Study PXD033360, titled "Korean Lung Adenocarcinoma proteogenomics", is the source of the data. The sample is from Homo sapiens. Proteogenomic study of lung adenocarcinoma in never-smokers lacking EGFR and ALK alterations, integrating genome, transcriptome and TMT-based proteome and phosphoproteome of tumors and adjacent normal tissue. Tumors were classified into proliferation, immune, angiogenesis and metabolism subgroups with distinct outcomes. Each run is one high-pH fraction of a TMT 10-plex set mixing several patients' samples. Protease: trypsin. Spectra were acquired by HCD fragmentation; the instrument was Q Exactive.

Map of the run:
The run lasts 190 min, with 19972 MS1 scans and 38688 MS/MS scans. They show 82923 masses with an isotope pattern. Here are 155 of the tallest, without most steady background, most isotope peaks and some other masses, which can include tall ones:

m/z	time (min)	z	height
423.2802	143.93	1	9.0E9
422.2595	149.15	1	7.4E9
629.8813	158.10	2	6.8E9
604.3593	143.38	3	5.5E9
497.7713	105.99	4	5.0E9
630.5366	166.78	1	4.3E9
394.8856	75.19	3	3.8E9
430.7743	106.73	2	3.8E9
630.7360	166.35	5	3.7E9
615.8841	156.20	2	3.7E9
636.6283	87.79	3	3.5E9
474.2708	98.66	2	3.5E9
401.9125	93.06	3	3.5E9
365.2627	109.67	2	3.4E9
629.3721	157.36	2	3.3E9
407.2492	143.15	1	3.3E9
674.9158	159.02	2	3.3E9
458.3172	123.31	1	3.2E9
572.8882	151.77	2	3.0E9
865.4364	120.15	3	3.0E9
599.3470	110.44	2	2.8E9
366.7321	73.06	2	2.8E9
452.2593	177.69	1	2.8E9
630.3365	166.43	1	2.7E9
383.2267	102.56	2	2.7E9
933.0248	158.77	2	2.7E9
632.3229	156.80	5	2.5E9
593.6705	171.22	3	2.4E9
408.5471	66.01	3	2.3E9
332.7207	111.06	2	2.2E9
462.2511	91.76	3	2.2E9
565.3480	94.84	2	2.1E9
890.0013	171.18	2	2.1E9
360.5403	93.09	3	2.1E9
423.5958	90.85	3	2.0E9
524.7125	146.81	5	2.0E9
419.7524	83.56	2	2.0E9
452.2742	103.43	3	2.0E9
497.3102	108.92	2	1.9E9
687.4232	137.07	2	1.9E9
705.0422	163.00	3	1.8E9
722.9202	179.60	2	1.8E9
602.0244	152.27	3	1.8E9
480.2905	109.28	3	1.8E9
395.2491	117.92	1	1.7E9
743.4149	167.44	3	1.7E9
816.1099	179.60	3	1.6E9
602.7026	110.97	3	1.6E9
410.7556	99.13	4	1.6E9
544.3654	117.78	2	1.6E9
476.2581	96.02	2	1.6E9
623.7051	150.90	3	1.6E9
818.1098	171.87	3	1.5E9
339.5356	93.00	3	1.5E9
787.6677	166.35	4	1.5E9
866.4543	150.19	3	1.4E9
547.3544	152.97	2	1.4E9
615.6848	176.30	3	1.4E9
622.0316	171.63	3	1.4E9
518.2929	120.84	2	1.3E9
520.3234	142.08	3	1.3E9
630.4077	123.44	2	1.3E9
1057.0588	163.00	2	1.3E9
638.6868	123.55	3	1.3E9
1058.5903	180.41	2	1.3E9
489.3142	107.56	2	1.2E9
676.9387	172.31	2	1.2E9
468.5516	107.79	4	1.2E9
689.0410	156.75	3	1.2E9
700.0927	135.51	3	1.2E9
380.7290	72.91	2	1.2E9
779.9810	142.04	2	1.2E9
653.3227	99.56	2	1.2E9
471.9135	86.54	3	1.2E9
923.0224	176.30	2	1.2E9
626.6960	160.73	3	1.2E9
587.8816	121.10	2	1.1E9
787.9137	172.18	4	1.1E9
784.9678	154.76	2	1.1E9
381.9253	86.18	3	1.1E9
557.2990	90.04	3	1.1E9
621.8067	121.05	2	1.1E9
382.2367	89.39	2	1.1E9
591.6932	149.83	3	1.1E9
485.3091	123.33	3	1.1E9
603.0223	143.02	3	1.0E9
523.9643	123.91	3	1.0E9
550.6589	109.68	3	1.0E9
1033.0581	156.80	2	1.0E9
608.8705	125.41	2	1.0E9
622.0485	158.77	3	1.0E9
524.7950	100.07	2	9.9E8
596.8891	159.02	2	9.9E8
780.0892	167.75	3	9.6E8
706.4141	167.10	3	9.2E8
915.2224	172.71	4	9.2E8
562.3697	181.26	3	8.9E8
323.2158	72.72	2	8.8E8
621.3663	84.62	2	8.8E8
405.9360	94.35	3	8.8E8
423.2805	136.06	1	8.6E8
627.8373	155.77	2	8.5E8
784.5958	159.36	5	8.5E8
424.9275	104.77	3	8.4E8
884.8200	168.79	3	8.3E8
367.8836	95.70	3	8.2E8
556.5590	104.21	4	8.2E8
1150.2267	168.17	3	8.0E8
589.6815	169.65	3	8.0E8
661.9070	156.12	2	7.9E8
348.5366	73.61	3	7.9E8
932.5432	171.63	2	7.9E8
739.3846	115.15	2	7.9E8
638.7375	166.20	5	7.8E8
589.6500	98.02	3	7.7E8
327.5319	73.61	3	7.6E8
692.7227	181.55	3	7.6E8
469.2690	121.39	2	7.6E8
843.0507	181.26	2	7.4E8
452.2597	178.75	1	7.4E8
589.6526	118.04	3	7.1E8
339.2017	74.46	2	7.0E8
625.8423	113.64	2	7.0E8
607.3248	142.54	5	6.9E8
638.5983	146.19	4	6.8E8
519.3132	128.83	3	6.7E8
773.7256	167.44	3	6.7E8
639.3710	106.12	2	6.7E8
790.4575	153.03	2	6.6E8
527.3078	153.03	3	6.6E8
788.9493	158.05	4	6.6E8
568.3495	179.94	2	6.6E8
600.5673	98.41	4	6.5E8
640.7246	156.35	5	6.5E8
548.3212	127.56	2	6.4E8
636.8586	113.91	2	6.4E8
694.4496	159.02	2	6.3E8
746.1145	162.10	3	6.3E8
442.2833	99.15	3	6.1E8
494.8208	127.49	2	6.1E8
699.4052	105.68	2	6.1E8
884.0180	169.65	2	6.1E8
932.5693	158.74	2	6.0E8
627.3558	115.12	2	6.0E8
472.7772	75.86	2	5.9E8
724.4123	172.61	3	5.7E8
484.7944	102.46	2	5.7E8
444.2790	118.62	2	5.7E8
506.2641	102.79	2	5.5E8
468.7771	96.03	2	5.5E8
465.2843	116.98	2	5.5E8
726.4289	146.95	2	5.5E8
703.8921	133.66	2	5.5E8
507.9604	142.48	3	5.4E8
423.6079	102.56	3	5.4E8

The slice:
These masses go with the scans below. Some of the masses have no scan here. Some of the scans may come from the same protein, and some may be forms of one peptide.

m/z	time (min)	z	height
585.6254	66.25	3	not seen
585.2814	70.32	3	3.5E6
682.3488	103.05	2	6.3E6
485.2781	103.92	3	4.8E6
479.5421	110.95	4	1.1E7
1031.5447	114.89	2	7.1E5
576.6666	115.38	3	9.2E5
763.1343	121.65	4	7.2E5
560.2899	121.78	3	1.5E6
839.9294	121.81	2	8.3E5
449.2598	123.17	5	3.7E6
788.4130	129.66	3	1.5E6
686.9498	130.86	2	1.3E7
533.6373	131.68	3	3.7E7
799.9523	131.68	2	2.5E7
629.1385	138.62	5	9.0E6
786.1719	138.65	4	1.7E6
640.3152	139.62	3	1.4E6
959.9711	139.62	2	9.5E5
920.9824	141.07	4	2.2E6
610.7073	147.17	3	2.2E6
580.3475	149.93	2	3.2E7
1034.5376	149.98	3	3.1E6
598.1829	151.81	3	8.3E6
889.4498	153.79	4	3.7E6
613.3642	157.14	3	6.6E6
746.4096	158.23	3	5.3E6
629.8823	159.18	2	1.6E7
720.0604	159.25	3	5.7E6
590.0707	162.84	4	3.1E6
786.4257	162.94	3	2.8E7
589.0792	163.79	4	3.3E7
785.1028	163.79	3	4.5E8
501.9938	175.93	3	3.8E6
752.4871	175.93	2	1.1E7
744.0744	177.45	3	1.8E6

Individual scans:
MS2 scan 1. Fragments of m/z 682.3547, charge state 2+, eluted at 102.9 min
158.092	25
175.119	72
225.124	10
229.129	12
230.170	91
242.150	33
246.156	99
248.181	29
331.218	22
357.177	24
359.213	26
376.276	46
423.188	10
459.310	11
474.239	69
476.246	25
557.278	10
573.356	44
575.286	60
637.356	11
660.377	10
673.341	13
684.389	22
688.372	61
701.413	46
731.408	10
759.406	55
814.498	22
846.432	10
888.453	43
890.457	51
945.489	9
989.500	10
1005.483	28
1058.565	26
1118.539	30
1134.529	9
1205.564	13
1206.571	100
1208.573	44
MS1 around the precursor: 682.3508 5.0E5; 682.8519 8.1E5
Labelled peaks: y1-NH3+ = 158.092 | y1+ = 175.119 | y2-NH3+ = 229.129 | intact tag = 230.170 | y2+ = 246.156 | a1+ = 331.218 | b1+ = 359.213 | b2+ = 474.239 | y4+ = 476.246 | b3-H2O+ = 557.278 | b3+ = 575.286 | a4+ = 660.377 | p-H2O++ = 673.341 | b4+ = 688.372 | a5+ = 731.408 | b5+ = 759.406 | b6+ = 888.453 | y8+ = 890.457 | b7+ = 989.500 | y9+ = 1005.483 | b8+ = 1118.539
First choice: (+229.16)-EDTLAETEAR (probable, 90%)
From: Keratin, type I cytoskeletal 19 (KRT19, P08727) (or a close relative)

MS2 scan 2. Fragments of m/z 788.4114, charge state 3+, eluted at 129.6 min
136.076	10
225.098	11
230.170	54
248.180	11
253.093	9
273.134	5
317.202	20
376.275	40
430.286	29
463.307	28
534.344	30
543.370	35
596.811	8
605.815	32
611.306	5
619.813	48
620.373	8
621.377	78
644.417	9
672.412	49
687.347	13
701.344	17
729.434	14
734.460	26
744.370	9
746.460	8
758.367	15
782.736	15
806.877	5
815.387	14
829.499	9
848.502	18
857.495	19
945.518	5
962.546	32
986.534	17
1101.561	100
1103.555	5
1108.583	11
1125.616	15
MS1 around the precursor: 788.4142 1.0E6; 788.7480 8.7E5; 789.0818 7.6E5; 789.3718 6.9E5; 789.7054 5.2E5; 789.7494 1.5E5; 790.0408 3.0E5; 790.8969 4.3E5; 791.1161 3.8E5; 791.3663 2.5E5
Labelled peaks: immonium Y = 136.076 | int(DH-CO) = 225.098 | intact tag = 230.170 | int(DH) = 253.093 | b1+ = 317.202 | y1+ = 376.275 | b2+ = 430.286 | y2+ = 463.307 | y3+ = 534.344 | b3+ = 543.370 | b9-NH3++ = 611.306 | b9++ = 619.813 | y4+ = 621.377 | a4+ = 644.417 | b4+ = 672.412 | b10++ = 701.344 | b5+ = 729.434 | y5+ = 734.460 | b11++ = 758.367 | p-NH3+++ = 782.736 | b12-NH3++ = 806.877 | b12++ = 815.387 | a6+ = 829.499 | y6+ = 848.502 | b6+ = 857.495 | y7-NH3+ = 945.518 | y7+ = 962.546 | b7+ = 986.534 | b8+ = 1101.561 | y8-NH3+ = 1108.583 | y8+ = 1125.616
First choice: (+229.16)-SLLEGQEDHYNNLSASK(+229.16) (secure, 99%)
From: Keratin, type I cytoskeletal 19 (KRT19, P08727) (or a close relative)

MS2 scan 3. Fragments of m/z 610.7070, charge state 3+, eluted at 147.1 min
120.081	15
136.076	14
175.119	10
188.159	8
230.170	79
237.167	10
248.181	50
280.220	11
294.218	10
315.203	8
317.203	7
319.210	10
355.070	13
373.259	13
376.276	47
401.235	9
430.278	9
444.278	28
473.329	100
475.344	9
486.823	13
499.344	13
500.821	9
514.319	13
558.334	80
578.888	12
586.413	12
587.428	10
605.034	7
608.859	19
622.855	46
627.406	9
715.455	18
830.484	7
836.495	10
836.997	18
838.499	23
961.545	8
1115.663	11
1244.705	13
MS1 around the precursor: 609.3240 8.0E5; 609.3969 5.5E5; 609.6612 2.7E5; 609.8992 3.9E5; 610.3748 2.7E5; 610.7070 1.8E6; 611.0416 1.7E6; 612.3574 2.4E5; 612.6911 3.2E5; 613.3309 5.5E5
Labelled peaks: intact tag = 230.170 | y2++ = 237.167 | b1++ = 294.218 | y1+ = 376.276 | b3++ = 444.278 | y2+ = 473.329 | b4++ = 500.821 | b5++ = 558.334 | y3+ = 586.413 | b1+ = 587.428 | p-NH3+++ = 605.034 | b6++ = 622.855 | y4+ = 715.455 | y5+ = 830.484 | b5+ = 1115.663 | b6+ = 1244.705
First choice: (+229.16)-K(+229.16)WNLDELPK(+229.16) (secure, 99%)
From: Probable ATP-dependent RNA helicase DDX5 (DDX5, P17844)

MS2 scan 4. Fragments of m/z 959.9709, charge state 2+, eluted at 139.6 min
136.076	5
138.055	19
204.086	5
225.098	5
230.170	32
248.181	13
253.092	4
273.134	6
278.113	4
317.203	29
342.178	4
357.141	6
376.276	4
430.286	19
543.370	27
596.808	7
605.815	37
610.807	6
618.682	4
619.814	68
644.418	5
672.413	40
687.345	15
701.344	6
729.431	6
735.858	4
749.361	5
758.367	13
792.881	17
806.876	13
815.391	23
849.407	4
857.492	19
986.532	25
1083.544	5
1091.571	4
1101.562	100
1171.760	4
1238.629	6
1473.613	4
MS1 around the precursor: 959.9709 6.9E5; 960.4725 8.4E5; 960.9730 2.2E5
Relative to scan 2, this peptide measures about 444.29 Da lighter. The peaks in common include that scan's b5+, b6+, b7+, b8+, b9++, b10++, b11++ and b12++.
Labelled peaks: immonium Y = 136.076 | int(DH-CO) = 225.098 | intact tag = 230.170 | int(DH) = 253.092 | int(YN) = 278.113 | b1+ = 317.203 | int(NNL) = 342.178 | b2+ = 430.286 | b3+ = 543.370 | b9-H2O++ = 610.807 | b9++ = 619.814 | a4+ = 644.418 | b4+ = 672.413 | b10++ = 701.344 | b5+ = 729.431 | b11-H2O++ = 749.361 | b11++ = 758.367 | b12-NH3++ = 806.876 | b12++ = 815.391 | b6+ = 857.492 | b7+ = 986.532 | b8-H2O+ = 1083.544 | b8+ = 1101.562 | b9+ = 1238.629
First choice: (+229.16)-SLLEGQEDHYNNLSA (secure, 99%)
From: Keratin, type I cytoskeletal 19 (KRT19, P08727) (or a close relative)

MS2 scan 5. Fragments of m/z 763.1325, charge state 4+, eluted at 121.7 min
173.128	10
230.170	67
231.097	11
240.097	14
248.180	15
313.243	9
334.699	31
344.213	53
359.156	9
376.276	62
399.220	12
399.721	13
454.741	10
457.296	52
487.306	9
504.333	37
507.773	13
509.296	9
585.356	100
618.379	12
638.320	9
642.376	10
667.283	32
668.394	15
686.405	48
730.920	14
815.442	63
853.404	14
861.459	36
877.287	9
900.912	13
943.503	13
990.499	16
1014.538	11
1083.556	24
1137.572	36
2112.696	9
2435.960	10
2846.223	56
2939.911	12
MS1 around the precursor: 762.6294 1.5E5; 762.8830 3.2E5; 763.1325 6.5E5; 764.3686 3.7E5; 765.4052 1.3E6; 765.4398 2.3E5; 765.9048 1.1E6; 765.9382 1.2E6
Labelled peaks: intact tag = 230.170 | int(TE) = 231.097 | b1+ = 344.213 | int(QTE) = 359.156 | y1+ = 376.276 | b2+ = 457.296 | y2-NH3+ = 487.306 | y2+ = 504.333 | b3+ = 585.356 | y3+ = 618.379 | b4-H2O+ = 668.394 | b4+ = 686.405 | b5+ = 815.442 | y12++ = 853.404 | y5+ = 861.459 | b6+ = 943.503 | y6+ = 990.499 | b7+ = 1014.538 | b8-H2O+ = 1083.556 | y7+ = 1137.572
First choice: (+229.16)-NLQTEQASLQSENTHFENENQK(+229.16) with an M+2 precursor (secure, 98%)
From: Melanoma inhibitory activity protein 2 (MIA2, Q96PC5)

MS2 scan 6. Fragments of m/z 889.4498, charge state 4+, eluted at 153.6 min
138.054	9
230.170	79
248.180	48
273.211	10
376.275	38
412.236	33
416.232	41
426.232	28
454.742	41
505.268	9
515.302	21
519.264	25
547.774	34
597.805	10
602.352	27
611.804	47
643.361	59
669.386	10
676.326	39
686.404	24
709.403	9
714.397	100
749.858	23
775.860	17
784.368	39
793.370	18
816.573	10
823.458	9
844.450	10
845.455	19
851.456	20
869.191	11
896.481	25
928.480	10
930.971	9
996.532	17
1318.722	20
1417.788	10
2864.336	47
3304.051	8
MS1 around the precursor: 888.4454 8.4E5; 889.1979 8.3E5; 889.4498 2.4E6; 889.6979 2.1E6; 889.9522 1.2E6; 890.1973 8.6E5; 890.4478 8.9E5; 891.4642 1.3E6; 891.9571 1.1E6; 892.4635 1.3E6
Labelled peaks: intact tag = 230.170 | a1+ = 273.211 | y1+ = 376.275 | b2+ = 416.232 | b6++ = 426.232 | b7++ = 454.742 | b3+ = 515.302 | b8++ = 519.264 | b9++ = 547.774 | b10++ = 611.804 | b4+ = 643.361 | b11++ = 676.326 | a5+ = 686.404 | b5+ = 714.397 | b12++ = 749.858 | b13-H2O++ = 784.368 | b13++ = 793.370 | y3-CH4SO+ = 816.573 | a6+ = 823.458 | b6+ = 851.456 | y11-CH4SO++ = 896.481 | y11++ = 928.480 | y7-CH4SO+ = 1318.722 | y8-CH4SO+ = 1417.788
First choice: (+229.16)-ADVQAHGEGQEFSITC(+57.02)LVDEEEM(+15.99)K(+229.16)K(+229.16) with an M+1 precursor (secure, 99%)
From: Inter-alpha-trypsin inhibitor heavy chain H1 (ITIH1, P19827)

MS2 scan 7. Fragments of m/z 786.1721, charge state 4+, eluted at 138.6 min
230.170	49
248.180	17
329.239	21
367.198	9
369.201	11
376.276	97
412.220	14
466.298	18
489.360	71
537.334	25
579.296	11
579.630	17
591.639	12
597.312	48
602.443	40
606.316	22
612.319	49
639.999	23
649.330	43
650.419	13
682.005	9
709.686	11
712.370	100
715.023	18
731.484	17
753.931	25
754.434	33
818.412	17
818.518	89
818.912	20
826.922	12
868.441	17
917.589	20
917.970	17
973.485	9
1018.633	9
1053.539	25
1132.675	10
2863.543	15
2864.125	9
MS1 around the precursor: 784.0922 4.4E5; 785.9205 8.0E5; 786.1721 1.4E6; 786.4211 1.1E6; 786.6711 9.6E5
Labelled peaks: intact tag = 230.170 | b1+ = 329.239 | y1+ = 376.276 | b2+ = 466.298 | y2+ = 489.360 | b3+ = 537.334 | y3+ = 602.443 | b4+ = 650.419 | b10++ = 712.370 | y4+ = 731.484 | y11++ = 753.931 | y11++ M+1 = 754.434 | b12++ = 818.412 | y5+ = 818.518 | b12++ M+1 = 818.912 | y6+ = 917.589 | y7+ = 1018.633 | b7+ = 1053.539 | y8+ = 1132.675
First choice: (+229.16)-VHAIQC(+57.02)DVRDPDM(+15.99)VQNTVSELIK(+229.16) (probable, 90%)
From: 2,4-dienoyl-CoA reductase [(3E)-enoyl-CoA-producing], mitochondrial (DECR1, Q16698)

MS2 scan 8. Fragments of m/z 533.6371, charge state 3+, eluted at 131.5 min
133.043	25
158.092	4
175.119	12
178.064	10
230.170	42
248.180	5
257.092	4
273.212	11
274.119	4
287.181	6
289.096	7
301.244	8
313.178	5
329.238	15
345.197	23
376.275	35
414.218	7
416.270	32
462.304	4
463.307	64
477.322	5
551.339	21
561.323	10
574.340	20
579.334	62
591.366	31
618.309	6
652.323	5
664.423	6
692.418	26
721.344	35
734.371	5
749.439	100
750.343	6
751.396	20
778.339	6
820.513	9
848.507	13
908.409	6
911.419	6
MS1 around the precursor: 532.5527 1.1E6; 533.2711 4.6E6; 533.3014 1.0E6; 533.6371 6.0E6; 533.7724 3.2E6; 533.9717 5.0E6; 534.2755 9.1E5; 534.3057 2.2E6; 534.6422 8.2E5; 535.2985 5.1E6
Labelled peaks: immonium C(cam) = 133.043 | intact tag = 230.170 | y3-H2O++ = 287.181 | int(C(+57.02)Q) = 289.096 | a1+ = 301.244 | b1+ = 329.238 | y1+ = 376.275 | b2+ = 416.270 | y2+ = 463.307 | a3+ = 551.339 | b3-H2O+ = 561.323 | y3-NH3+ = 574.340 | b3+ = 579.334 | y3+ = 591.366 | a4+ = 664.423 | b4+ = 692.418 | y4-NH3+ = 734.371 | b5+ = 749.439 | y4+ = 751.396 | a6+ = 820.513 | b6+ = 848.507
First choice: (+229.16)-VSYIGVC(+57.02)QSK(+229.16) (secure, 99%)
From: OCIA domain-containing protein 2 (OCIAD2, Q56VL3)

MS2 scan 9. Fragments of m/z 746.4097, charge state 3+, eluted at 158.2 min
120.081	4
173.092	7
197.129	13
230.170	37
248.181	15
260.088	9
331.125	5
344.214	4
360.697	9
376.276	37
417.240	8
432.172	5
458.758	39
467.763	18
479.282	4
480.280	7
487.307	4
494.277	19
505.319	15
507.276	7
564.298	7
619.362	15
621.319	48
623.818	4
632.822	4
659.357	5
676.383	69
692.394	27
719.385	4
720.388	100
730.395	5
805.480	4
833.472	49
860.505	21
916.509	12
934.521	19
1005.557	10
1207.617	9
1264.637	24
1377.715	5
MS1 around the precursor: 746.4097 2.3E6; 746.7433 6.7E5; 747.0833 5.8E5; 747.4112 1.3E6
Labelled peaks: int(TA) = 173.092 | intact tag = 230.170 | int(SDG) = 260.088 | int(ASDG) = 331.125 | b2+ = 344.214 | y1+ = 376.276 | a3+ = 479.282 | y2-H2O+ = 487.307 | y2+ = 505.319 | b3+ = 507.276 | b4+ = 564.298 | y3+ = 619.362 | b5+ = 621.319 | y4-NH3+ = 659.357 | y4+ = 676.383 | a6+ = 692.394 | b6+ = 720.388 | y5-NH3+ = 730.395 | a7+ = 805.480 | b7+ = 833.472 | y6+ = 860.505 | b8-H2O+ = 916.509 | b8+ = 934.521 | b9+ = 1005.557 | b11+ = 1207.617 | b12+ = 1264.637 | b13+ = 1377.715
First choice: (+229.16)-GGYGGVLTASDGLLAGNEK(+229.16) (secure, 99%)
From: Keratin, type I cytoskeletal 19 (KRT19, P08727) (or a close relative)

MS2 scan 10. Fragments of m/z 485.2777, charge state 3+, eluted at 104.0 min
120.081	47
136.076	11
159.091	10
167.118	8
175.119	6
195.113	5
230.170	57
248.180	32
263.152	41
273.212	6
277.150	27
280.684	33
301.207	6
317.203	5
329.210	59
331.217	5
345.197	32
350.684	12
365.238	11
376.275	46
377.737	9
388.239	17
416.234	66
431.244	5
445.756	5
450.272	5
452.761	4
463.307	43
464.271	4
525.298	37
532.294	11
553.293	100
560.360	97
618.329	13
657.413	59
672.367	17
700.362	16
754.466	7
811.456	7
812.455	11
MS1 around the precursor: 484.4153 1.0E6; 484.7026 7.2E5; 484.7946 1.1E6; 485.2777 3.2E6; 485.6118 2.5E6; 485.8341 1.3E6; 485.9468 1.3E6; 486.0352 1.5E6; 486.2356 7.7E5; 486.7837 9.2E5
Labelled peaks: immonium F = 120.081 | int(PP-CO) = 167.118 | int(PP) = 195.113 | intact tag = 230.170 | b3++ = 277.150 | y3++ = 280.684 | a1+ = 317.203 | y4++ = 329.210 | b1+ = 345.197 | b4++ = 350.684 | y1+ = 376.275 | y5++ = 377.737 | a2+ = 388.239 | b2+ = 416.234 | y2+ = 463.307 | a3+ = 525.298 | b3+ = 553.293 | y3+ = 560.360 | y4+ = 657.413 | a4+ = 672.367 | b4+ = 700.362 | y5+ = 754.466
First choice: (+229.16)-DAHFPPPSK(+229.16) (secure, 99%)
From: OCIA domain-containing protein 2 (OCIAD2, Q56VL3)

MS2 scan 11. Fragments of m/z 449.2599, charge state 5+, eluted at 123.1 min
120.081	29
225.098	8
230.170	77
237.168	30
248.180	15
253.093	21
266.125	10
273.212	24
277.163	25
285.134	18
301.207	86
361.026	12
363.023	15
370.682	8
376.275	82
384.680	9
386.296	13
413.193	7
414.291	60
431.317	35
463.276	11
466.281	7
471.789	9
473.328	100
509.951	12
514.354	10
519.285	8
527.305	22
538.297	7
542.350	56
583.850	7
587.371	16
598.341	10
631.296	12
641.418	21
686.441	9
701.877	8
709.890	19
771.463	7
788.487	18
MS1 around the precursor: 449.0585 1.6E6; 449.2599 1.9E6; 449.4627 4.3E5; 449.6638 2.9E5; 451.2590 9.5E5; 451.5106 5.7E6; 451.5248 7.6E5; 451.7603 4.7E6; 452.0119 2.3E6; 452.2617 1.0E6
Labelled peaks: immonium F = 120.081 | int(HD-CO) = 225.098 | intact tag = 230.170 | y2++ = 237.168 | int(HD) = 253.093 | int(HQ) = 266.125 | a1+ = 273.212 | int(FH) = 285.134 | b1+ = 301.207 | y1+ = 376.275 | a2+ = 386.296 | int(FHQ) = 413.193 | b2+ = 414.291 | b6++ = 463.276 | y2+ = 473.328 | a3+ = 514.354 | b11+++ = 519.285 | b7++ = 527.305 | y7++ = 538.297 | b3+ = 542.350 | b8++ = 583.850 | y3+ = 587.371 | b4+ = 641.418 | y4+ = 686.441 | b10++ = 709.890 | b5-NH3+ = 771.463 | b5+ = 788.487
First choice: (+229.16)-ALQVFHQIHDHVNPK(+229.16) with an M+1 precursor (secure, 99%)
From: Indoleamine 2,3-dioxygenase 1 (IDO1, P14902)

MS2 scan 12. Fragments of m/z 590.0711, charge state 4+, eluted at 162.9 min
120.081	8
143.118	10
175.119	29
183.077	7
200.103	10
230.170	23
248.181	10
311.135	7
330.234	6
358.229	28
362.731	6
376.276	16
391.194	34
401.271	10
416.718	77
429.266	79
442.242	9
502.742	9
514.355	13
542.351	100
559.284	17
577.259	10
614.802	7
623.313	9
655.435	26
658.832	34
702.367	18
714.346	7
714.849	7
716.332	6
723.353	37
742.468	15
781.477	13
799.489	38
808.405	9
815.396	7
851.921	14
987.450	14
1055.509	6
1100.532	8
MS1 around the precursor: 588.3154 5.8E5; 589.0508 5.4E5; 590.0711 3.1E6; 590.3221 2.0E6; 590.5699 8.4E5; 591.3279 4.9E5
Labelled peaks: y1+ = 175.119 | int(AQ) = 200.103 | intact tag = 230.170 | a1+ = 330.234 | b1+ = 358.229 | y3+ = 391.194 | a2+ = 401.271 | y7++ = 416.718 | b2+ = 429.266 | int(DVRA) = 442.242 | y9++ = 502.742 | a3+ = 514.355 | b3+ = 542.351 | y10++ = 559.284 | y5+ = 577.259 | y11-NH3++ = 614.802 | y11++ = 623.313 | b4+ = 655.435 | y12++ = 658.832 | y13-H2O++ = 714.346 | y13-H2O++ M+1 = 714.849 | y6-NH3+ = 716.332 | y13++ = 723.353 | b5+ = 742.468 | b6-H2O+ = 781.477 | b6+ = 799.489 | y15++ = 808.405 | y7-NH3+ = 815.396 | y16++ = 851.921 | y9-NH3+ = 987.450 | y10-NH3+ = 1100.532
First choice: (+229.16)-QALISGIEAQLGDVRADSER (secure, 99%)
From: Keratin, type I cytoskeletal 19 (KRT19, P08727) (or a close relative)

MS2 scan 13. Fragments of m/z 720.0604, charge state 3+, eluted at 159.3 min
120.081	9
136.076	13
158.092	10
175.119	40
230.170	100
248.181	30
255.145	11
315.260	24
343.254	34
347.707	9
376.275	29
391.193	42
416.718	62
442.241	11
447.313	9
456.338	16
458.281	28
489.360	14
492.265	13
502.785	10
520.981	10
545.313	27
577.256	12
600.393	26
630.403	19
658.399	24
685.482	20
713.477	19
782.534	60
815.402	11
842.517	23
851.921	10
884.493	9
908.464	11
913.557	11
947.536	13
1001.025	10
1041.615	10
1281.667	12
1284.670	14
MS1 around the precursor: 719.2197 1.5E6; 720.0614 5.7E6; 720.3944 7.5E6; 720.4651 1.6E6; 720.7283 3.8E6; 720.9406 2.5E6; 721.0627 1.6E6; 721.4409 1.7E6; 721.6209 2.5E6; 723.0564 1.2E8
Compared with scan 12, this peptide measures about 199.10 Da lighter. Shared peaks include that scan's y1+, y3+, y5+, y7++ and y16++. Shifted by that mass: scan 12's b3+ to 343.254 (b1+ here), b4+ to 456.338 (b2+ here), b6+ to 600.393 (b4+ here).
Labelled peaks: y1-NH3+ = 158.092 | y1+ = 175.119 | intact tag = 230.170 | a1+ = 315.260 | b1+ = 343.254 | y3+ = 391.193 | y7++ = 416.718 | int(DVRA) = 442.241 | b2+ = 456.338 | y5+ = 577.256 | b4+ = 600.393 | a5+ = 685.482 | b5+ = 713.477 | y7-NH3+ = 815.402 | b6+ = 842.517 | y16++ = 851.921 | b15++ = 884.493 | y17++ = 908.464 | b7+ = 913.557 | b8+ = 1041.615
First choice: (+229.16)-LISGIEAQLGDVRADSER (secure, 99%)
From: Keratin, type I cytoskeletal 19 (KRT19, P08727) (or a close relative)

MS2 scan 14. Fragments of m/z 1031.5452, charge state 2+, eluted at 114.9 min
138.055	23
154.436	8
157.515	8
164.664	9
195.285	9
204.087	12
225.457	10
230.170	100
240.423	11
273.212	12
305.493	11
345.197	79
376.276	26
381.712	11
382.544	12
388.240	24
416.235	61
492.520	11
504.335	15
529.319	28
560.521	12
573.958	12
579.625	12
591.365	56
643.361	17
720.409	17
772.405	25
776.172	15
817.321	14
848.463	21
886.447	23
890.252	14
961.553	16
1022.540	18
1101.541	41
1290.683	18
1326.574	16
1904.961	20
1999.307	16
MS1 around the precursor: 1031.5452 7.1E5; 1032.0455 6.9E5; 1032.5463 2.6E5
Labelled peaks: intact tag = 230.170 | b1+ = 345.197 | y1+ = 376.276 | a2+ = 388.240 | b2+ = 416.235 | y2+ = 504.335 | b3+ = 529.319 | y3+ = 591.365 | b4+ = 643.361 | y4+ = 720.409 | b5+ = 772.405 | y5+ = 848.463 | b6+ = 886.447 | y6+ = 961.553 | p-H2O++ = 1022.540 | b8+ = 1101.541 | y9+ = 1290.683
First choice: (+229.16)-DALNENSQLQESQK(+229.16) (secure, 99%)
From: Melanoma inhibitory activity protein 2 (MIA2, Q96PC5)

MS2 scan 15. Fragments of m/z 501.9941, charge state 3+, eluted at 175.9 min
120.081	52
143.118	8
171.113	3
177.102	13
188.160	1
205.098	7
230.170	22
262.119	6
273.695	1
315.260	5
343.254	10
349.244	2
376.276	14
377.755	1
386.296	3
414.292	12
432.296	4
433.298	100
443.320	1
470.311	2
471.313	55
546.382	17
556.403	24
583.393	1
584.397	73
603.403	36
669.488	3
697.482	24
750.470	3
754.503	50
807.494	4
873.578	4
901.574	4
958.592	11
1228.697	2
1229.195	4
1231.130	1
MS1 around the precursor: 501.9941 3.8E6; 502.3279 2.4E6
Labelled peaks: immonium F = 120.081 | int(GL-CO) = 143.118 | int(GL) = 171.113 | int(GF-CO) = 177.102 | int(GF) = 205.098 | intact tag = 230.170 | int(GFG) = 262.119 | y3++ = 273.695 | a1+ = 315.260 | b1+ = 343.254 | y1+ = 376.276 | a2+ = 386.296 | b2+ = 414.292 | y2+ = 433.298 | a3+ = 443.320 | b3+ = 471.313 | y3+ = 546.382 | a4+ = 556.403 | b4+ = 584.397 | y4+ = 603.403 | a5+ = 669.488 | b5+ = 697.482 | y5+ = 750.470 | b6+ = 754.503 | y6+ = 807.494 | a7+ = 873.578 | b7+ = 901.574 | b8+ = 958.592
First choice: (+229.16)-LAGLLGFGLGK(+229.16) (secure, 99%)
From: OCIA domain-containing protein 2 (OCIAD2, Q56VL3)

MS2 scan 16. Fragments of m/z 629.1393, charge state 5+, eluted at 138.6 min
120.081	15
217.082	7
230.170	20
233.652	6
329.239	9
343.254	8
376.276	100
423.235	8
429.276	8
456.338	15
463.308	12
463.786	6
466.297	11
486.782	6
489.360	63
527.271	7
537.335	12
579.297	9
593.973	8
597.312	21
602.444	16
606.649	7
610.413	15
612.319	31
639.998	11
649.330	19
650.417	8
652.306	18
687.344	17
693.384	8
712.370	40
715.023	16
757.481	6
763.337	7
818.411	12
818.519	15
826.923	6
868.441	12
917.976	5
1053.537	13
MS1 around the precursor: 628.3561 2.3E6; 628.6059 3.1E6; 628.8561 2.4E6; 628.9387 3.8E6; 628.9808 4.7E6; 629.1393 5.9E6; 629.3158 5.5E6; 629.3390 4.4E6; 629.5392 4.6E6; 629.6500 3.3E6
Same neutral mass as scan 7, at another charge and at about the same time. The peaks in common include scan 7's b4+, b7+, b10++, b12++, y1+, y2+, y3+ and y5+.
Labelled peaks: int(SE) = 217.082 | intact tag = 230.170 | b2++ = 233.652 | b1+ = 329.239 | y1+ = 376.276 | b2+ = 466.297 | y2+ = 489.360 | b7++ = 527.271 | b3+ = 537.335 | y3+ = 602.444 | b4+ = 650.417 | b10++ = 712.370 | b12++ = 818.411 | y5+ = 818.519 | b7+ = 1053.537
First choice: (+229.16)-VHAIQC(+57.02)DVRDPDM(+15.99)VQNTVSELIK(+229.16) (probable, 90%)
From: 2,4-dienoyl-CoA reductase [(3E)-enoyl-CoA-producing], mitochondrial (DECR1, Q16698)

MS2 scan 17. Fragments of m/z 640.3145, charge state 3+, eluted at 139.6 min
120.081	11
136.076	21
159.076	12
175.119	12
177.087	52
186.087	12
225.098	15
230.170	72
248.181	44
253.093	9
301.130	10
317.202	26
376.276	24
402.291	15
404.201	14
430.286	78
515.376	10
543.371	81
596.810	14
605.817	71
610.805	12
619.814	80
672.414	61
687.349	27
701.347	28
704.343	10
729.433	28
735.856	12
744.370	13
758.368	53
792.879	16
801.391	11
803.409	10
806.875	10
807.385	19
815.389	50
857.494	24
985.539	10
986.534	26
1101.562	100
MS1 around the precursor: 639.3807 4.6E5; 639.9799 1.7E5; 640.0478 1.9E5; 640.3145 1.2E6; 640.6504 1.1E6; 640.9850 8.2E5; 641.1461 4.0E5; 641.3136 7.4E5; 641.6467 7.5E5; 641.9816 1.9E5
The same neutral mass as scan 4, in a different charge state and at about the same time. The peaks in common include scan 4's b5+, b6+, b7+, b8+, b9++, b10++, b11++ and b12++.
Labelled peaks: immonium Y = 136.076 | y2-H2O+ = 159.076 | y2+ = 177.087 | int(GQ) = 186.087 | int(DH-CO) = 225.098 | intact tag = 230.170 | int(DH) = 253.093 | int(HY) = 301.130 | b1+ = 317.202 | a2+ = 402.291 | b2+ = 430.286 | a3+ = 515.376 | b3+ = 543.371 | b9-H2O++ = 610.805 | b9++ = 619.814 | b4+ = 672.414 | b10++ = 701.347 | b5+ = 729.433 | b11++ = 758.368 | b12-NH3++ = 806.875 | b12++ = 815.389 | b6+ = 857.494 | b7+ = 986.534 | b8+ = 1101.562
First choice: (+229.16)-SLLEGQEDHYNNLSA (secure, 99%)
From: Keratin, type I cytoskeletal 19 (KRT19, P08727) (or a close relative)

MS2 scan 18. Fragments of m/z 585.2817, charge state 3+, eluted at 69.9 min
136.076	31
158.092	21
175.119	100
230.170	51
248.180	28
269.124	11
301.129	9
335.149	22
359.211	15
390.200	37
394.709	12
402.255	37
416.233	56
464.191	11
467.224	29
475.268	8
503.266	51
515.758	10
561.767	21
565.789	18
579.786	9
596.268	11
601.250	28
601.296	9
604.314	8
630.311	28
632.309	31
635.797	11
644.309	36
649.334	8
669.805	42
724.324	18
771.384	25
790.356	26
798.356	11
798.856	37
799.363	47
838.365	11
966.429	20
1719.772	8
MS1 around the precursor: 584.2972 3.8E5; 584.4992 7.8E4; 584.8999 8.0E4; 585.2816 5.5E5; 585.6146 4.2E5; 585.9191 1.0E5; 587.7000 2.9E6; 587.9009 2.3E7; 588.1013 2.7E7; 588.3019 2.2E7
Labelled peaks: immonium Y = 136.076 | y1-NH3+ = 158.092 | y1+ = 175.119 | intact tag = 230.170 | b5++ = 394.709 | b2+ = 416.233 | y3+ = 467.224 | a3+ = 475.268 | b3+ = 503.266 | b7++ = 515.758 | y8++ = 561.767 | b8++ = 579.786 | y4+ = 596.268 | a4+ = 604.314 | b4+ = 632.309 | b9-NH3++ = 635.797 | b9++ = 644.309 | y10++ = 669.805 | y5+ = 724.324 | b5-NH3+ = 771.384 | b11++ = 790.356 | y6+ = 838.365 | y7+ = 966.429
First choice: (+229.16)-ADSERQNQEYQ(+0.98)R (secure, 98%)
From: Keratin, type I cytoskeletal 19 (KRT19, P08727) (or a close relative)

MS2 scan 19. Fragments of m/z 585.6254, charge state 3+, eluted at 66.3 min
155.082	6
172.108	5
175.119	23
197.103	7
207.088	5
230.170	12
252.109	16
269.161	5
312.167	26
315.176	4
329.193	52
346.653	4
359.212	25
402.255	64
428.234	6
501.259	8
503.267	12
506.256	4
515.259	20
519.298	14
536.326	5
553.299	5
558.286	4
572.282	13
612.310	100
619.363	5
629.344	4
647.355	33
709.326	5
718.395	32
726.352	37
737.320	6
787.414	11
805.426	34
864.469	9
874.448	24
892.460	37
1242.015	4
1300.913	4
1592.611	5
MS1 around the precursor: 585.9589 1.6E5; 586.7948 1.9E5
Labelled peaks: int(PG) = 155.082 | y1+ = 175.119 | intact tag = 230.170 | int(HN) = 252.109 | y3-NH3+ = 312.167 | y3+ = 329.193 | b8-H2O++ = 506.256 | y5+ = 515.259 | b3+ = 519.298 | b9++ = 572.282 | y6+ = 612.310 | a4+ = 619.363 | b4-H2O+ = 629.344 | b4+ = 647.355 | y7-NH3+ = 709.326 | b5+ = 718.395 | y7+ = 726.352 | b6-H2O+ = 787.414 | b6+ = 805.426 | a7+ = 864.469 | b7-H2O+ = 874.448 | b7+ = 892.460
First choice: (+229.16)-STTQASSHNPGEPGR (secure, 99%)
From: Specifically androgen-regulated gene protein (SARG, Q9BW04)

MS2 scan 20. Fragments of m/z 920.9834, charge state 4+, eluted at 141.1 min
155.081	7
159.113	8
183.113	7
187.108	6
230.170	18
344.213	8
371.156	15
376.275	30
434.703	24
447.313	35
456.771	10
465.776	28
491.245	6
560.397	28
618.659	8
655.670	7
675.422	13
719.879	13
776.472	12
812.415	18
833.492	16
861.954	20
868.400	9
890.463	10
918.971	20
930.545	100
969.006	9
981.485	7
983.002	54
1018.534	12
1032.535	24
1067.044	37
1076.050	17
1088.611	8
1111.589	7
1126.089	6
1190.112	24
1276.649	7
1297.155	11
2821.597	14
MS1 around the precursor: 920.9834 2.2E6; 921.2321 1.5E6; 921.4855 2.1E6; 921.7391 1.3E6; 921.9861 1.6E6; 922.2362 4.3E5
Labelled peaks: int(PG) = 155.081 | int(VS-CO) = 159.113 | int(VS) = 187.108 | intact tag = 230.170 | b1+ = 344.213 | int(DSAP) = 371.156 | y1+ = 376.275 | b5++ = 434.703 | y2+ = 447.313 | y7-H2O++ = 456.771 | y7++ = 465.776 | b6++ = 491.245 | y3+ = 560.397 | b16+++ = 655.670 | y4+ = 675.422 | b10++ = 719.879 | y5+ = 776.472 | b12++ = 812.415 | y6+ = 833.492 | b13++ = 861.954 | b5+ = 868.400 | b14++ = 890.463 | b15++ = 918.971 | y7+ = 930.545 | b6+ = 981.485 | b16++ = 983.002 | b17++ = 1032.535 | b18-H2O++ = 1067.044 | b18++ = 1076.050 | y9+ = 1088.611 | b20++ = 1190.112 | b22++ = 1297.155
First choice: (+229.16)-NHEEEISTLRGQVGGQVSVEVDSAPGTDLAK(+229.16) (secure, 99%)
From: Keratin, type I cytoskeletal 19 (KRT19, P08727) (or a close relative)

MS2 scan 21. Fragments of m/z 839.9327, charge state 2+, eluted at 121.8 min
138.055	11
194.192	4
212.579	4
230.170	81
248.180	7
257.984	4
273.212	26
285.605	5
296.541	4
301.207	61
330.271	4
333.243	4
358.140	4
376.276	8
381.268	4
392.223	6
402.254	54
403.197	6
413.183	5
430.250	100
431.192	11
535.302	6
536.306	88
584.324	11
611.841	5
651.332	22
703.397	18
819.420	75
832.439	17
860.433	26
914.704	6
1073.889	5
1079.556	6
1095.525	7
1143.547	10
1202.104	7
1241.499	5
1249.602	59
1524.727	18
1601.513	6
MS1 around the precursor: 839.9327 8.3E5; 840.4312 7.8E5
Labelled peaks: intact tag = 230.170 | a1+ = 273.212 | b1+ = 301.207 | y1+ = 376.276 | a2+ = 402.254 | b2+ = 430.250 | int(EPGF) = 431.192 | y2+ = 536.306 | b4+ = 584.324 | y3+ = 651.332 | y5+ = 819.420 | a6+ = 832.439 | b6+ = 860.433 | y7+ = 1095.525 | b9+ = 1143.547 | y9+ = 1249.602
First choice: (+229.16)-AEPGFEPADC(+57.02)K(+229.16) (secure, 99%)
From: CCAAT/enhancer-binding protein beta (CEBPB, P17676)

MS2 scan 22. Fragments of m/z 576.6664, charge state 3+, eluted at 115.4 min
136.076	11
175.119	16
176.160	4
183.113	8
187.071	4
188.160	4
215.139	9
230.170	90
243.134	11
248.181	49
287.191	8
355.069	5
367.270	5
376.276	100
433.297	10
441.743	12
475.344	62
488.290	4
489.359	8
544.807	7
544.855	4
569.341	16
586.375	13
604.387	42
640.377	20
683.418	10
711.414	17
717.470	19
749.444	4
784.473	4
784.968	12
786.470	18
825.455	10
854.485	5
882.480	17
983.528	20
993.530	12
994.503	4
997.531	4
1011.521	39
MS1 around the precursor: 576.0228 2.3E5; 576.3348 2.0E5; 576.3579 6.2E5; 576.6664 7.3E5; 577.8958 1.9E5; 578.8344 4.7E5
Labelled peaks: int(GE) = 187.071 | int(LE-CO) = 215.139 | intact tag = 230.170 | int(LE) = 243.134 | y1+ = 376.276 | b9++ = 441.743 | y2+ = 475.344 | y8++ = 544.807 | b5+ = 569.341 | y3-H2O+ = 586.375 | y3+ = 604.387 | b6+ = 640.377 | a7+ = 683.418 | b7+ = 711.414 | y4+ = 717.470 | b8+ = 825.455 | a9+ = 854.485 | b9+ = 882.480 | a10+ = 983.528 | b10-NH3+ = 994.503 | b10+ = 1011.521
First choice: VRALEAANGELEVK(+229.16) (secure, 99%)
From: Keratin, type I cytoskeletal 19 (KRT19, P08727) (or a close relative)

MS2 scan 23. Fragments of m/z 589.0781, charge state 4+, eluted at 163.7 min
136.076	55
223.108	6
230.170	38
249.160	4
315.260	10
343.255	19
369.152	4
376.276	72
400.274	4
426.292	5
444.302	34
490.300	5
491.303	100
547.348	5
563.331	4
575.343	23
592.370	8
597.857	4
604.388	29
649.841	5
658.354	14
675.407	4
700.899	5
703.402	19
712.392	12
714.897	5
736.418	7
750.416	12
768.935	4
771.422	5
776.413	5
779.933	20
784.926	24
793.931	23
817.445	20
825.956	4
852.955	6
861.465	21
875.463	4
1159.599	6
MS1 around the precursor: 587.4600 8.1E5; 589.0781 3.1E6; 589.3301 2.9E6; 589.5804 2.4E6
Labelled peaks: immonium Y = 136.076 | intact tag = 230.170 | a1+ = 315.260 | b1+ = 343.255 | y1+ = 376.276 | b2-H2O+ = 426.292 | b2+ = 444.302 | y2+ = 491.303 | a3+ = 547.348 | b3+ = 575.343 | y8++ = 597.857 | y3+ = 604.388 | b9-NH3++ = 649.841 | b9++ = 658.354 | a4+ = 675.407 | b4+ = 703.402 | y10++ = 712.392 | b10++ = 714.897 | b11++ = 750.416 | y11++ = 768.935 | b12-H2O++ = 784.926 | b12++ = 793.931 | b5+ = 817.445 | y12++ = 825.956 | b13++ = 875.463 | b8+ = 1159.599
First choice: (+229.16)-LTMQNLNDRLASYLDK(+229.16) (uncertain, 60%); alternatively (+229.16)-ITMQNLNDRLASYLDK(+229.16) (outside chance, 35%)
From: Keratin, type I cytoskeletal 19 (KRT19, P08727) (or a close relative)

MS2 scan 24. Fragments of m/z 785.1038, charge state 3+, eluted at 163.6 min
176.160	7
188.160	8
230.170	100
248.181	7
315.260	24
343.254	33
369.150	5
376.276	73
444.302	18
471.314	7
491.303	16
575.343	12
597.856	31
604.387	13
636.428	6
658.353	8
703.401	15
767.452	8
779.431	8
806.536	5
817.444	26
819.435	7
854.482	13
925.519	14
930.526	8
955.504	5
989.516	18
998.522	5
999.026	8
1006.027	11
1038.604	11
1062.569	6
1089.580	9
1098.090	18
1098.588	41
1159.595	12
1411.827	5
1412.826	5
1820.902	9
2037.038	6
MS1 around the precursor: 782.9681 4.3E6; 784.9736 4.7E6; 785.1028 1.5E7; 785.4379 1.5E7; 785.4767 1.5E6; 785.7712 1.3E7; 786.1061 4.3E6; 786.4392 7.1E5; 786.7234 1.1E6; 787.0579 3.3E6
Labelled peaks: intact tag = 230.170 | a1+ = 315.260 | b1+ = 343.254 | y1+ = 376.276 | b2+ = 444.302 | y2+ = 491.303 | b3+ = 575.343 | y8++ = 597.856 | y3+ = 604.387 | b9++ = 658.353 | b4+ = 703.401 | y4+ = 767.452 | p-NH3+++ = 779.431 | b5+ = 817.444 | y5+ = 854.482 | y6+ = 925.519 | b6+ = 930.526 | y14++ = 955.504 | b15++ = 989.516 | y15++ = 1006.027 | y7+ = 1038.604 | b8+ = 1159.595
First choice: (+229.16)-LTMQNLNDRLASYLDK(+229.16) (uncertain, 60%); alternatively (+229.16)-ITMQNLNDRLASYLDK(+229.16) (outside chance, 35%)
From: Keratin, type I cytoskeletal 19 (KRT19, P08727) (or a close relative)

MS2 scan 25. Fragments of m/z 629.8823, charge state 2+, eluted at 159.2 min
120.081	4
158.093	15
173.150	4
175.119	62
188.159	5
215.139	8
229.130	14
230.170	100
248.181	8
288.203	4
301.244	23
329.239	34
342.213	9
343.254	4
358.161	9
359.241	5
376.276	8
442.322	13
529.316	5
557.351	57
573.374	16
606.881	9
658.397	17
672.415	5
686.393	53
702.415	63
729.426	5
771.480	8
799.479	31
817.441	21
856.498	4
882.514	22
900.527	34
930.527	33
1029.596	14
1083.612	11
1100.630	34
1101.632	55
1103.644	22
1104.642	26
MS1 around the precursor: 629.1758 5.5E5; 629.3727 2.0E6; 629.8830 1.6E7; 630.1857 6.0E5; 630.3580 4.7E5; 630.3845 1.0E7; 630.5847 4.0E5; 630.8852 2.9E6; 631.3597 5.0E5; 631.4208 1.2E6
Labelled peaks: y1-NH3+ = 158.093 | y1+ = 175.119 | int(LT) = 215.139 | y2-NH3+ = 229.130 | intact tag = 230.170 | a1+ = 301.244 | b1+ = 329.239 | y3-NH3+ = 342.213 | int(LDE) = 358.161 | y3+ = 359.241 | b2+ = 442.322 | b3+ = 557.351 | y5+ = 573.374 | a4+ = 658.397 | b4+ = 686.393 | y6+ = 702.415 | a5+ = 771.480 | b5+ = 799.479 | y7+ = 817.441 | b6-H2O+ = 882.514 | b6+ = 900.527 | y8+ = 930.527
First choice: (+229.16)-VLDELTLAR (secure, 99%)
From: Keratin, type I cytoskeletal 19 (KRT19, P08727) (or a close relative)

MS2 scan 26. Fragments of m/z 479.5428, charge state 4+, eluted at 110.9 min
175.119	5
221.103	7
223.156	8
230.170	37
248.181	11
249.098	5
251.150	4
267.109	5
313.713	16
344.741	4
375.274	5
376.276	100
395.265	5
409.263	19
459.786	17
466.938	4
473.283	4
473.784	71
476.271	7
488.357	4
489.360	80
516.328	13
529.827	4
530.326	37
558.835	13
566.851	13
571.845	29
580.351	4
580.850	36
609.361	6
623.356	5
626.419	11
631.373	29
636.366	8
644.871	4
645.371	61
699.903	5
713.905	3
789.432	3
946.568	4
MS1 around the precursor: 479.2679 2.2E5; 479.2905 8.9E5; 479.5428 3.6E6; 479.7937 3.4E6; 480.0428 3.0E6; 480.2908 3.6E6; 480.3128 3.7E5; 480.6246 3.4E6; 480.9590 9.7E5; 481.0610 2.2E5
Labelled peaks: int(HI-CO) = 223.156 | intact tag = 230.170 | int(EH-H2O) = 249.098 | int(HI) = 251.150 | int(EH) = 267.109 | y3++ = 313.713 | b2++ = 344.741 | y1+ = 376.276 | b3++ = 409.263 | b4++ = 473.784 | b8+++ = 476.271 | y2+ = 489.360 | b5++ = 530.326 | b6-H2O++ = 571.845 | b6++ = 580.850 | y3+ = 626.419 | b7-H2O++ = 636.366 | b7++ = 645.371 | b8++ = 713.905 | b4+ = 946.568
First choice: (+229.16)-TK(+229.16)EELTEHIK(+229.16) (secure, 99%)
From: Melanoma inhibitory activity protein 2 (MIA2, Q96PC5) (or a close relative)

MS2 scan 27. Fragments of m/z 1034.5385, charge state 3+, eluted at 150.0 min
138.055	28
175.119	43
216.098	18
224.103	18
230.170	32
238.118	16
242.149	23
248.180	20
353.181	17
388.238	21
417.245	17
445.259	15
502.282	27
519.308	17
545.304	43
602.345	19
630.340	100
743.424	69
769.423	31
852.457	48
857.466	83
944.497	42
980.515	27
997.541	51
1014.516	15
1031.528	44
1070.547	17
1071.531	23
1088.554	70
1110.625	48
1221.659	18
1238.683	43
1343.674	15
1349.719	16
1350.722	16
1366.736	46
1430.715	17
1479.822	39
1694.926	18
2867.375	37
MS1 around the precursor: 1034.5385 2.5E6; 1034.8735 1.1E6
Labelled peaks: y1+ = 175.119 | int(SQ) = 216.098 | intact tag = 230.170 | int(QL) = 242.149 | b2+ = 388.238 | y3+ = 417.245 | b3+ = 445.259 | b4+ = 502.282 | y4+ = 545.304 | a5+ = 602.345 | b5+ = 630.340 | b6+ = 743.424 | y6-NH3+ = 769.423 | b7+ = 857.466 | b8+ = 944.497 | y8-CH4SO+ = 997.541 | b9+ = 1031.528 | b10-H2O+ = 1070.547 | b10-NH3+ = 1071.531 | b10+ = 1088.554 | y9-CH4SO+ = 1110.625 | y10-CH4SO+ = 1238.683 | b13+ = 1343.674 | y11-CH4SO+ = 1366.736 | b14+ = 1430.715 | y12-CH4SO+ = 1479.822 | y14-CH4SO+ = 1694.926
First choice: (+229.16)-SAGGQLNSSGPSASQLQQLQM(+15.99)QLQLER (probable, 90%)
From: E3 ubiquitin-protein ligase KCMF1 (KCMF1, Q9P0J7)

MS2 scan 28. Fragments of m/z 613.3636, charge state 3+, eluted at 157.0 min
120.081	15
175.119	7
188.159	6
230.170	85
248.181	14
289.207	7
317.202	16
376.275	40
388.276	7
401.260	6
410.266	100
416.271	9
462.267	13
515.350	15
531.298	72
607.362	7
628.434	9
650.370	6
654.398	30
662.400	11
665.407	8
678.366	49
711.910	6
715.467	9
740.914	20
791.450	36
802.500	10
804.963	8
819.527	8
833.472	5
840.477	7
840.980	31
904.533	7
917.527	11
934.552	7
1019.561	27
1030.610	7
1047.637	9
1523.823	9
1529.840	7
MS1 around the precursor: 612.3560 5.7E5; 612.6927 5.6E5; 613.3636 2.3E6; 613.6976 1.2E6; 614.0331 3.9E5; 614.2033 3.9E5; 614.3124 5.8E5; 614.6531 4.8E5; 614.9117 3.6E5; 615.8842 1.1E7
Labelled peaks: immonium F = 120.081 | intact tag = 230.170 | a1+ = 289.207 | b1+ = 317.202 | y1+ = 376.275 | a2+ = 388.276 | y5-H2O++ = 401.260 | y5++ = 410.266 | b2+ = 416.271 | y2-NH3+ = 515.350 | b3+ = 531.298 | p-H2O+++ = 607.362 | y3-NH3+ = 628.434 | a4+ = 650.370 | y9++ = 654.398 | b4+ = 678.366 | y10++ = 711.910 | y4-NH3+ = 715.467 | b5+ = 791.450 | y5-NH3+ = 802.500 | y5+ = 819.527 | b6+ = 904.533 | y6-NH3+ = 917.527 | y6+ = 934.552 | b7+ = 1019.561 | y7-NH3+ = 1030.610 | y7+ = 1047.637
First choice: (+229.16)-SVDFLLDSSLRK(+229.16) (secure, 99%)
From: Mitochondrial fission process protein 1 (MTFP1, Q9UDX5)

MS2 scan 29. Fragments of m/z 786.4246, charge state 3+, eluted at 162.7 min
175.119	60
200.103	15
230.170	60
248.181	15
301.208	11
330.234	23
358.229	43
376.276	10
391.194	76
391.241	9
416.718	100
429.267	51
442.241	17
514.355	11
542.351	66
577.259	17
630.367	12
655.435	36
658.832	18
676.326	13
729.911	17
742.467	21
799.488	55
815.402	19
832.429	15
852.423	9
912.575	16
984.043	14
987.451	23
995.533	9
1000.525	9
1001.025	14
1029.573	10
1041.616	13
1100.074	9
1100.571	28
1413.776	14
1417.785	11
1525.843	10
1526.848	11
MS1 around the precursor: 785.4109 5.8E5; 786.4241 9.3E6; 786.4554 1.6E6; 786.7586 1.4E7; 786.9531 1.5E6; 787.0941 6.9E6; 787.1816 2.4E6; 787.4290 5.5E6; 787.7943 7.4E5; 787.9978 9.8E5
Same neutral mass as scan 12, in a different charge state and at about the same time. Shared peaks include scan 12's b4+, b5+, b6+, y1+, y3+, y5+, y7++ and y12++.
Labelled peaks: y1+ = 175.119 | int(AQ) = 200.103 | intact tag = 230.170 | a1+ = 330.234 | b1+ = 358.229 | y3+ = 391.194 | y7++ = 416.718 | b2+ = 429.267 | int(DVRA) = 442.241 | a3+ = 514.355 | b3+ = 542.351 | y5+ = 577.259 | b4+ = 655.435 | y12++ = 658.832 | b5+ = 742.467 | b6+ = 799.488 | y7-NH3+ = 815.402 | y7+ = 832.429 | b7+ = 912.575 | b17++ = 984.043 | y9-NH3+ = 987.451 | y19++ = 1000.525 | y19++ M+1 = 1001.025 | b8+ = 1041.616 | b13+ = 1525.843 | b13+ M+1 = 1526.848
First choice: (+229.16)-QALISGIEAQLGDVRADSER (secure, 99%)
From: Keratin, type I cytoskeletal 19 (KRT19, P08727) (or a close relative)

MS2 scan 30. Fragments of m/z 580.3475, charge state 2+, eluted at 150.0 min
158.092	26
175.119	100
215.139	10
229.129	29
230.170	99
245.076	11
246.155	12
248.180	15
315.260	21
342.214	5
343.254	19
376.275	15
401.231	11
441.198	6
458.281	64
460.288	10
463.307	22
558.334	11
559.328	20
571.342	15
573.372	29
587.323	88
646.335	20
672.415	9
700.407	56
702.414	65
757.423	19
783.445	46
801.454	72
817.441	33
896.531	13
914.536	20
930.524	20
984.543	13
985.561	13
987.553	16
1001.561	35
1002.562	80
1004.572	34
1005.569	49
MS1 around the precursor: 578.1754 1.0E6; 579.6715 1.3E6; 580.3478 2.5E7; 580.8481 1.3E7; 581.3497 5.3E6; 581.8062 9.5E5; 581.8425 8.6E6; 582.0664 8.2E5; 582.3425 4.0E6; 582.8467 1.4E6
Relative to scan 25, the neutral mass is about 99.07 Da lighter. Shared peaks include that scan's y1+, y5+, y6+ and y7+. Shifted by that mass: that scan's b2+ to 343.254 (b1+ here), b3+ to 458.281 (b2+ here), b4+ to 587.323 (b3+ here), b5+ to 700.407 (b4+ here), b6+ to 801.454 (b5+ here).
Labelled peaks: y1-NH3+ = 158.092 | y1+ = 175.119 | int(LT) = 215.139 | y2-NH3+ = 229.129 | intact tag = 230.170 | int(DE) = 245.076 | y2+ = 246.155 | a1+ = 315.260 | y3-NH3+ = 342.214 | b1+ = 343.254 | b2+ = 458.281 | y4+ = 460.288 | a3+ = 559.328 | p-H2O++ = 571.342 | y5+ = 573.372 | b3+ = 587.323 | a4+ = 672.415 | b4+ = 700.407 | y6+ = 702.414 | b5-H2O+ = 783.445 | b5+ = 801.454 | y7+ = 817.441 | b6-H2O+ = 896.531 | b6+ = 914.536
First choice: (+229.16)-LDELTLAR (secure, 99%)
From: Keratin, type I cytoskeletal 19 (KRT19, P08727) (or a close relative)

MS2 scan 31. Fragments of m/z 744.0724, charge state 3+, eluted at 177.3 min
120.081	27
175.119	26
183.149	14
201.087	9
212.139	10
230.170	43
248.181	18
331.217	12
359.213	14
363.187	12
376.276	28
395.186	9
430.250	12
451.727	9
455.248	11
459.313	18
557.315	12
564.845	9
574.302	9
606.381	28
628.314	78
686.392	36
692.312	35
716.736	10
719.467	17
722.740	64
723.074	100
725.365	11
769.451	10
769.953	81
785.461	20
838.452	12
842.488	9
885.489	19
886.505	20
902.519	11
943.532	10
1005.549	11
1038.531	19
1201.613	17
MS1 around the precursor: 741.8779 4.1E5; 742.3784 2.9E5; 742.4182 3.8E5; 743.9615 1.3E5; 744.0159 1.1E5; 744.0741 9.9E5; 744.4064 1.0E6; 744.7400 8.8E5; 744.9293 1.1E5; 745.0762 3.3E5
Labelled peaks: y1+ = 175.119 | intact tag = 230.170 | y2+ = 331.217 | b1+ = 359.213 | b2+ = 430.250 | y5-NH3+ = 557.315 | y10++ = 564.845 | b4-CH4SO+ = 628.314 | b4+ = 692.312 | p-CH4SO+++ = 722.740 | p-CH4SO+++ M+1 = 723.074 | b5-CH4SO+ = 725.365 | y14++ = 769.953 | b6-CH4SO+ = 838.452 | y8-NH3+ = 885.489 | y8+ = 902.519 | b8-CH4SO+ = 1038.531
First choice: (+229.16)-EAM(+15.99)DPIAELLSQLSGVRR (probable, 90%)
From: E3 ubiquitin-protein ligase KCMF1 (KCMF1, Q9P0J7)

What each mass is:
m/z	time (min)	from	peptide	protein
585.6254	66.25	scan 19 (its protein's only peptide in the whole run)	(+229.16)-STTQASSHNPGEPGR	SARG (rests on one peptide)
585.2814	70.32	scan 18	(+229.16)-ADSERQNQEYQ(+0.98)R	KRT19 (or a close relative)
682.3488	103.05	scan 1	(+229.16)-EDTLAETEAR	KRT19 (or a close relative)
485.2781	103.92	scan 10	(+229.16)-DAHFPPPSK(+229.16)	OCIAD2
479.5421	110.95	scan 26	(+229.16)-TK(+229.16)EELTEHIK(+229.16)	MIA2 (or a close relative)
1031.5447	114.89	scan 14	(+229.16)-DALNENSQLQESQK(+229.16)	MIA2
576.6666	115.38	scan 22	VRALEAANGELEVK(+229.16)	KRT19 (or a close relative)
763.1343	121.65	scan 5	(+229.16)-NLQTEQASLQSENTHFENENQK(+229.16) with an M+2 precursor	MIA2
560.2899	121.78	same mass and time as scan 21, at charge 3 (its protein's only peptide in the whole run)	(+229.16)-AEPGFEPADC(+57.02)K(+229.16)	CEBPB (rests on one peptide)
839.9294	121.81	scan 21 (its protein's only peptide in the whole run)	(+229.16)-AEPGFEPADC(+57.02)K(+229.16)	CEBPB (rests on one peptide)
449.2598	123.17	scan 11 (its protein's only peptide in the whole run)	(+229.16)-ALQVFHQIHDHVNPK(+229.16) with an M+1 precursor	IDO1 (rests on one peptide)
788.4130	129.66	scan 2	(+229.16)-SLLEGQEDHYNNLSASK(+229.16)	KRT19 (or a close relative)
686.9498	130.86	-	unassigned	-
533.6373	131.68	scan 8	(+229.16)-VSYIGVC(+57.02)QSK(+229.16)	OCIAD2
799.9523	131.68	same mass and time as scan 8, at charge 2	(+229.16)-VSYIGVC(+57.02)QSK(+229.16)	OCIAD2
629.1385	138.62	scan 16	(+229.16)-VHAIQC(+57.02)DVRDPDM(+15.99)VQNTVSELIK(+229.16)	DECR1
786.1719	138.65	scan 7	(+229.16)-VHAIQC(+57.02)DVRDPDM(+15.99)VQNTVSELIK(+229.16)	DECR1
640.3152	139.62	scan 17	(+229.16)-SLLEGQEDHYNNLSA	KRT19 (or a close relative)
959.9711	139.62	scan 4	(+229.16)-SLLEGQEDHYNNLSA	KRT19 (or a close relative)
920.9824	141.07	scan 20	(+229.16)-NHEEEISTLRGQVGGQVSVEVDSAPGTDLAK(+229.16)	KRT19 (or a close relative)
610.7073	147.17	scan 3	(+229.16)-K(+229.16)WNLDELPK(+229.16)	DDX5
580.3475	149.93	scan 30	(+229.16)-LDELTLAR	KRT19 (or a close relative)
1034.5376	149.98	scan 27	(+229.16)-SAGGQLNSSGPSASQLQQLQM(+15.99)QLQLER	KCMF1
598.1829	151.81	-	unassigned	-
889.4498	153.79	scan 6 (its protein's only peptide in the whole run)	(+229.16)-ADVQAHGEGQEFSITC(+57.02)LVDEEEM(+15.99)K(+229.16)K(+229.16) with an M+1 precursor	ITIH1 (rests on one peptide)
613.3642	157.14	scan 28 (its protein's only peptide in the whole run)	(+229.16)-SVDFLLDSSLRK(+229.16)	MTFP1 (rests on one peptide)
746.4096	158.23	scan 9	(+229.16)-GGYGGVLTASDGLLAGNEK(+229.16)	KRT19 (or a close relative)
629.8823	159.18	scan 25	(+229.16)-VLDELTLAR	KRT19 (or a close relative)
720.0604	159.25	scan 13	(+229.16)-LISGIEAQLGDVRADSER	KRT19 (or a close relative)
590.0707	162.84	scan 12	(+229.16)-QALISGIEAQLGDVRADSER	KRT19 (or a close relative)
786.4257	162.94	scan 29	(+229.16)-QALISGIEAQLGDVRADSER	KRT19 (or a close relative)
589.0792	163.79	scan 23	(+229.16)-LTMQNLNDRLASYLDK(+229.16) (I or L uncertain)	KRT19 (or a close relative)
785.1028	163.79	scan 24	(+229.16)-LTMQNLNDRLASYLDK(+229.16) (I or L uncertain)	KRT19 (or a close relative)
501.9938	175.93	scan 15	(+229.16)-LAGLLGFGLGK(+229.16)	OCIAD2
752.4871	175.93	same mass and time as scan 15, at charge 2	(+229.16)-LAGLLGFGLGK(+229.16)	OCIAD2
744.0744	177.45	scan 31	(+229.16)-EAM(+15.99)DPIAELLSQLSGVRR	KCMF1

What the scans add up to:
- Scans 1, 2, 4, 9, 12, 13, 17, 18, 20, 22, 23, 24, 25, 29 and 30: 12 peptides of Keratin, type I cytoskeletal 19 (KRT19, P08727). These scans cover residues 63-111, 189-197, 217-247, 321-330, 339-365 and 382-398 of its 400 residues. 3 of the peptides could also come from a close relative.
- Scans 5, 14 and 26: 3 peptides of Melanoma inhibitory activity protein 2 (MIA2, Q96PC5). These scans cover residues 818-831 and 954-985 of its 1412 residues. 1 of the peptides could also come from a close relative.
- Scans 8, 10 and 15: 3 peptides of OCIA domain-containing protein 2 (OCIAD2, Q56VL3). These scans cover residues 13-21 and 89-109 of its 154 residues.
- Scans 27 and 31: 2 peptides of E3 ubiquitin-protein ligase KCMF1 (KCMF1, Q9P0J7). These scans cover residues 194-238 of its 381 residues.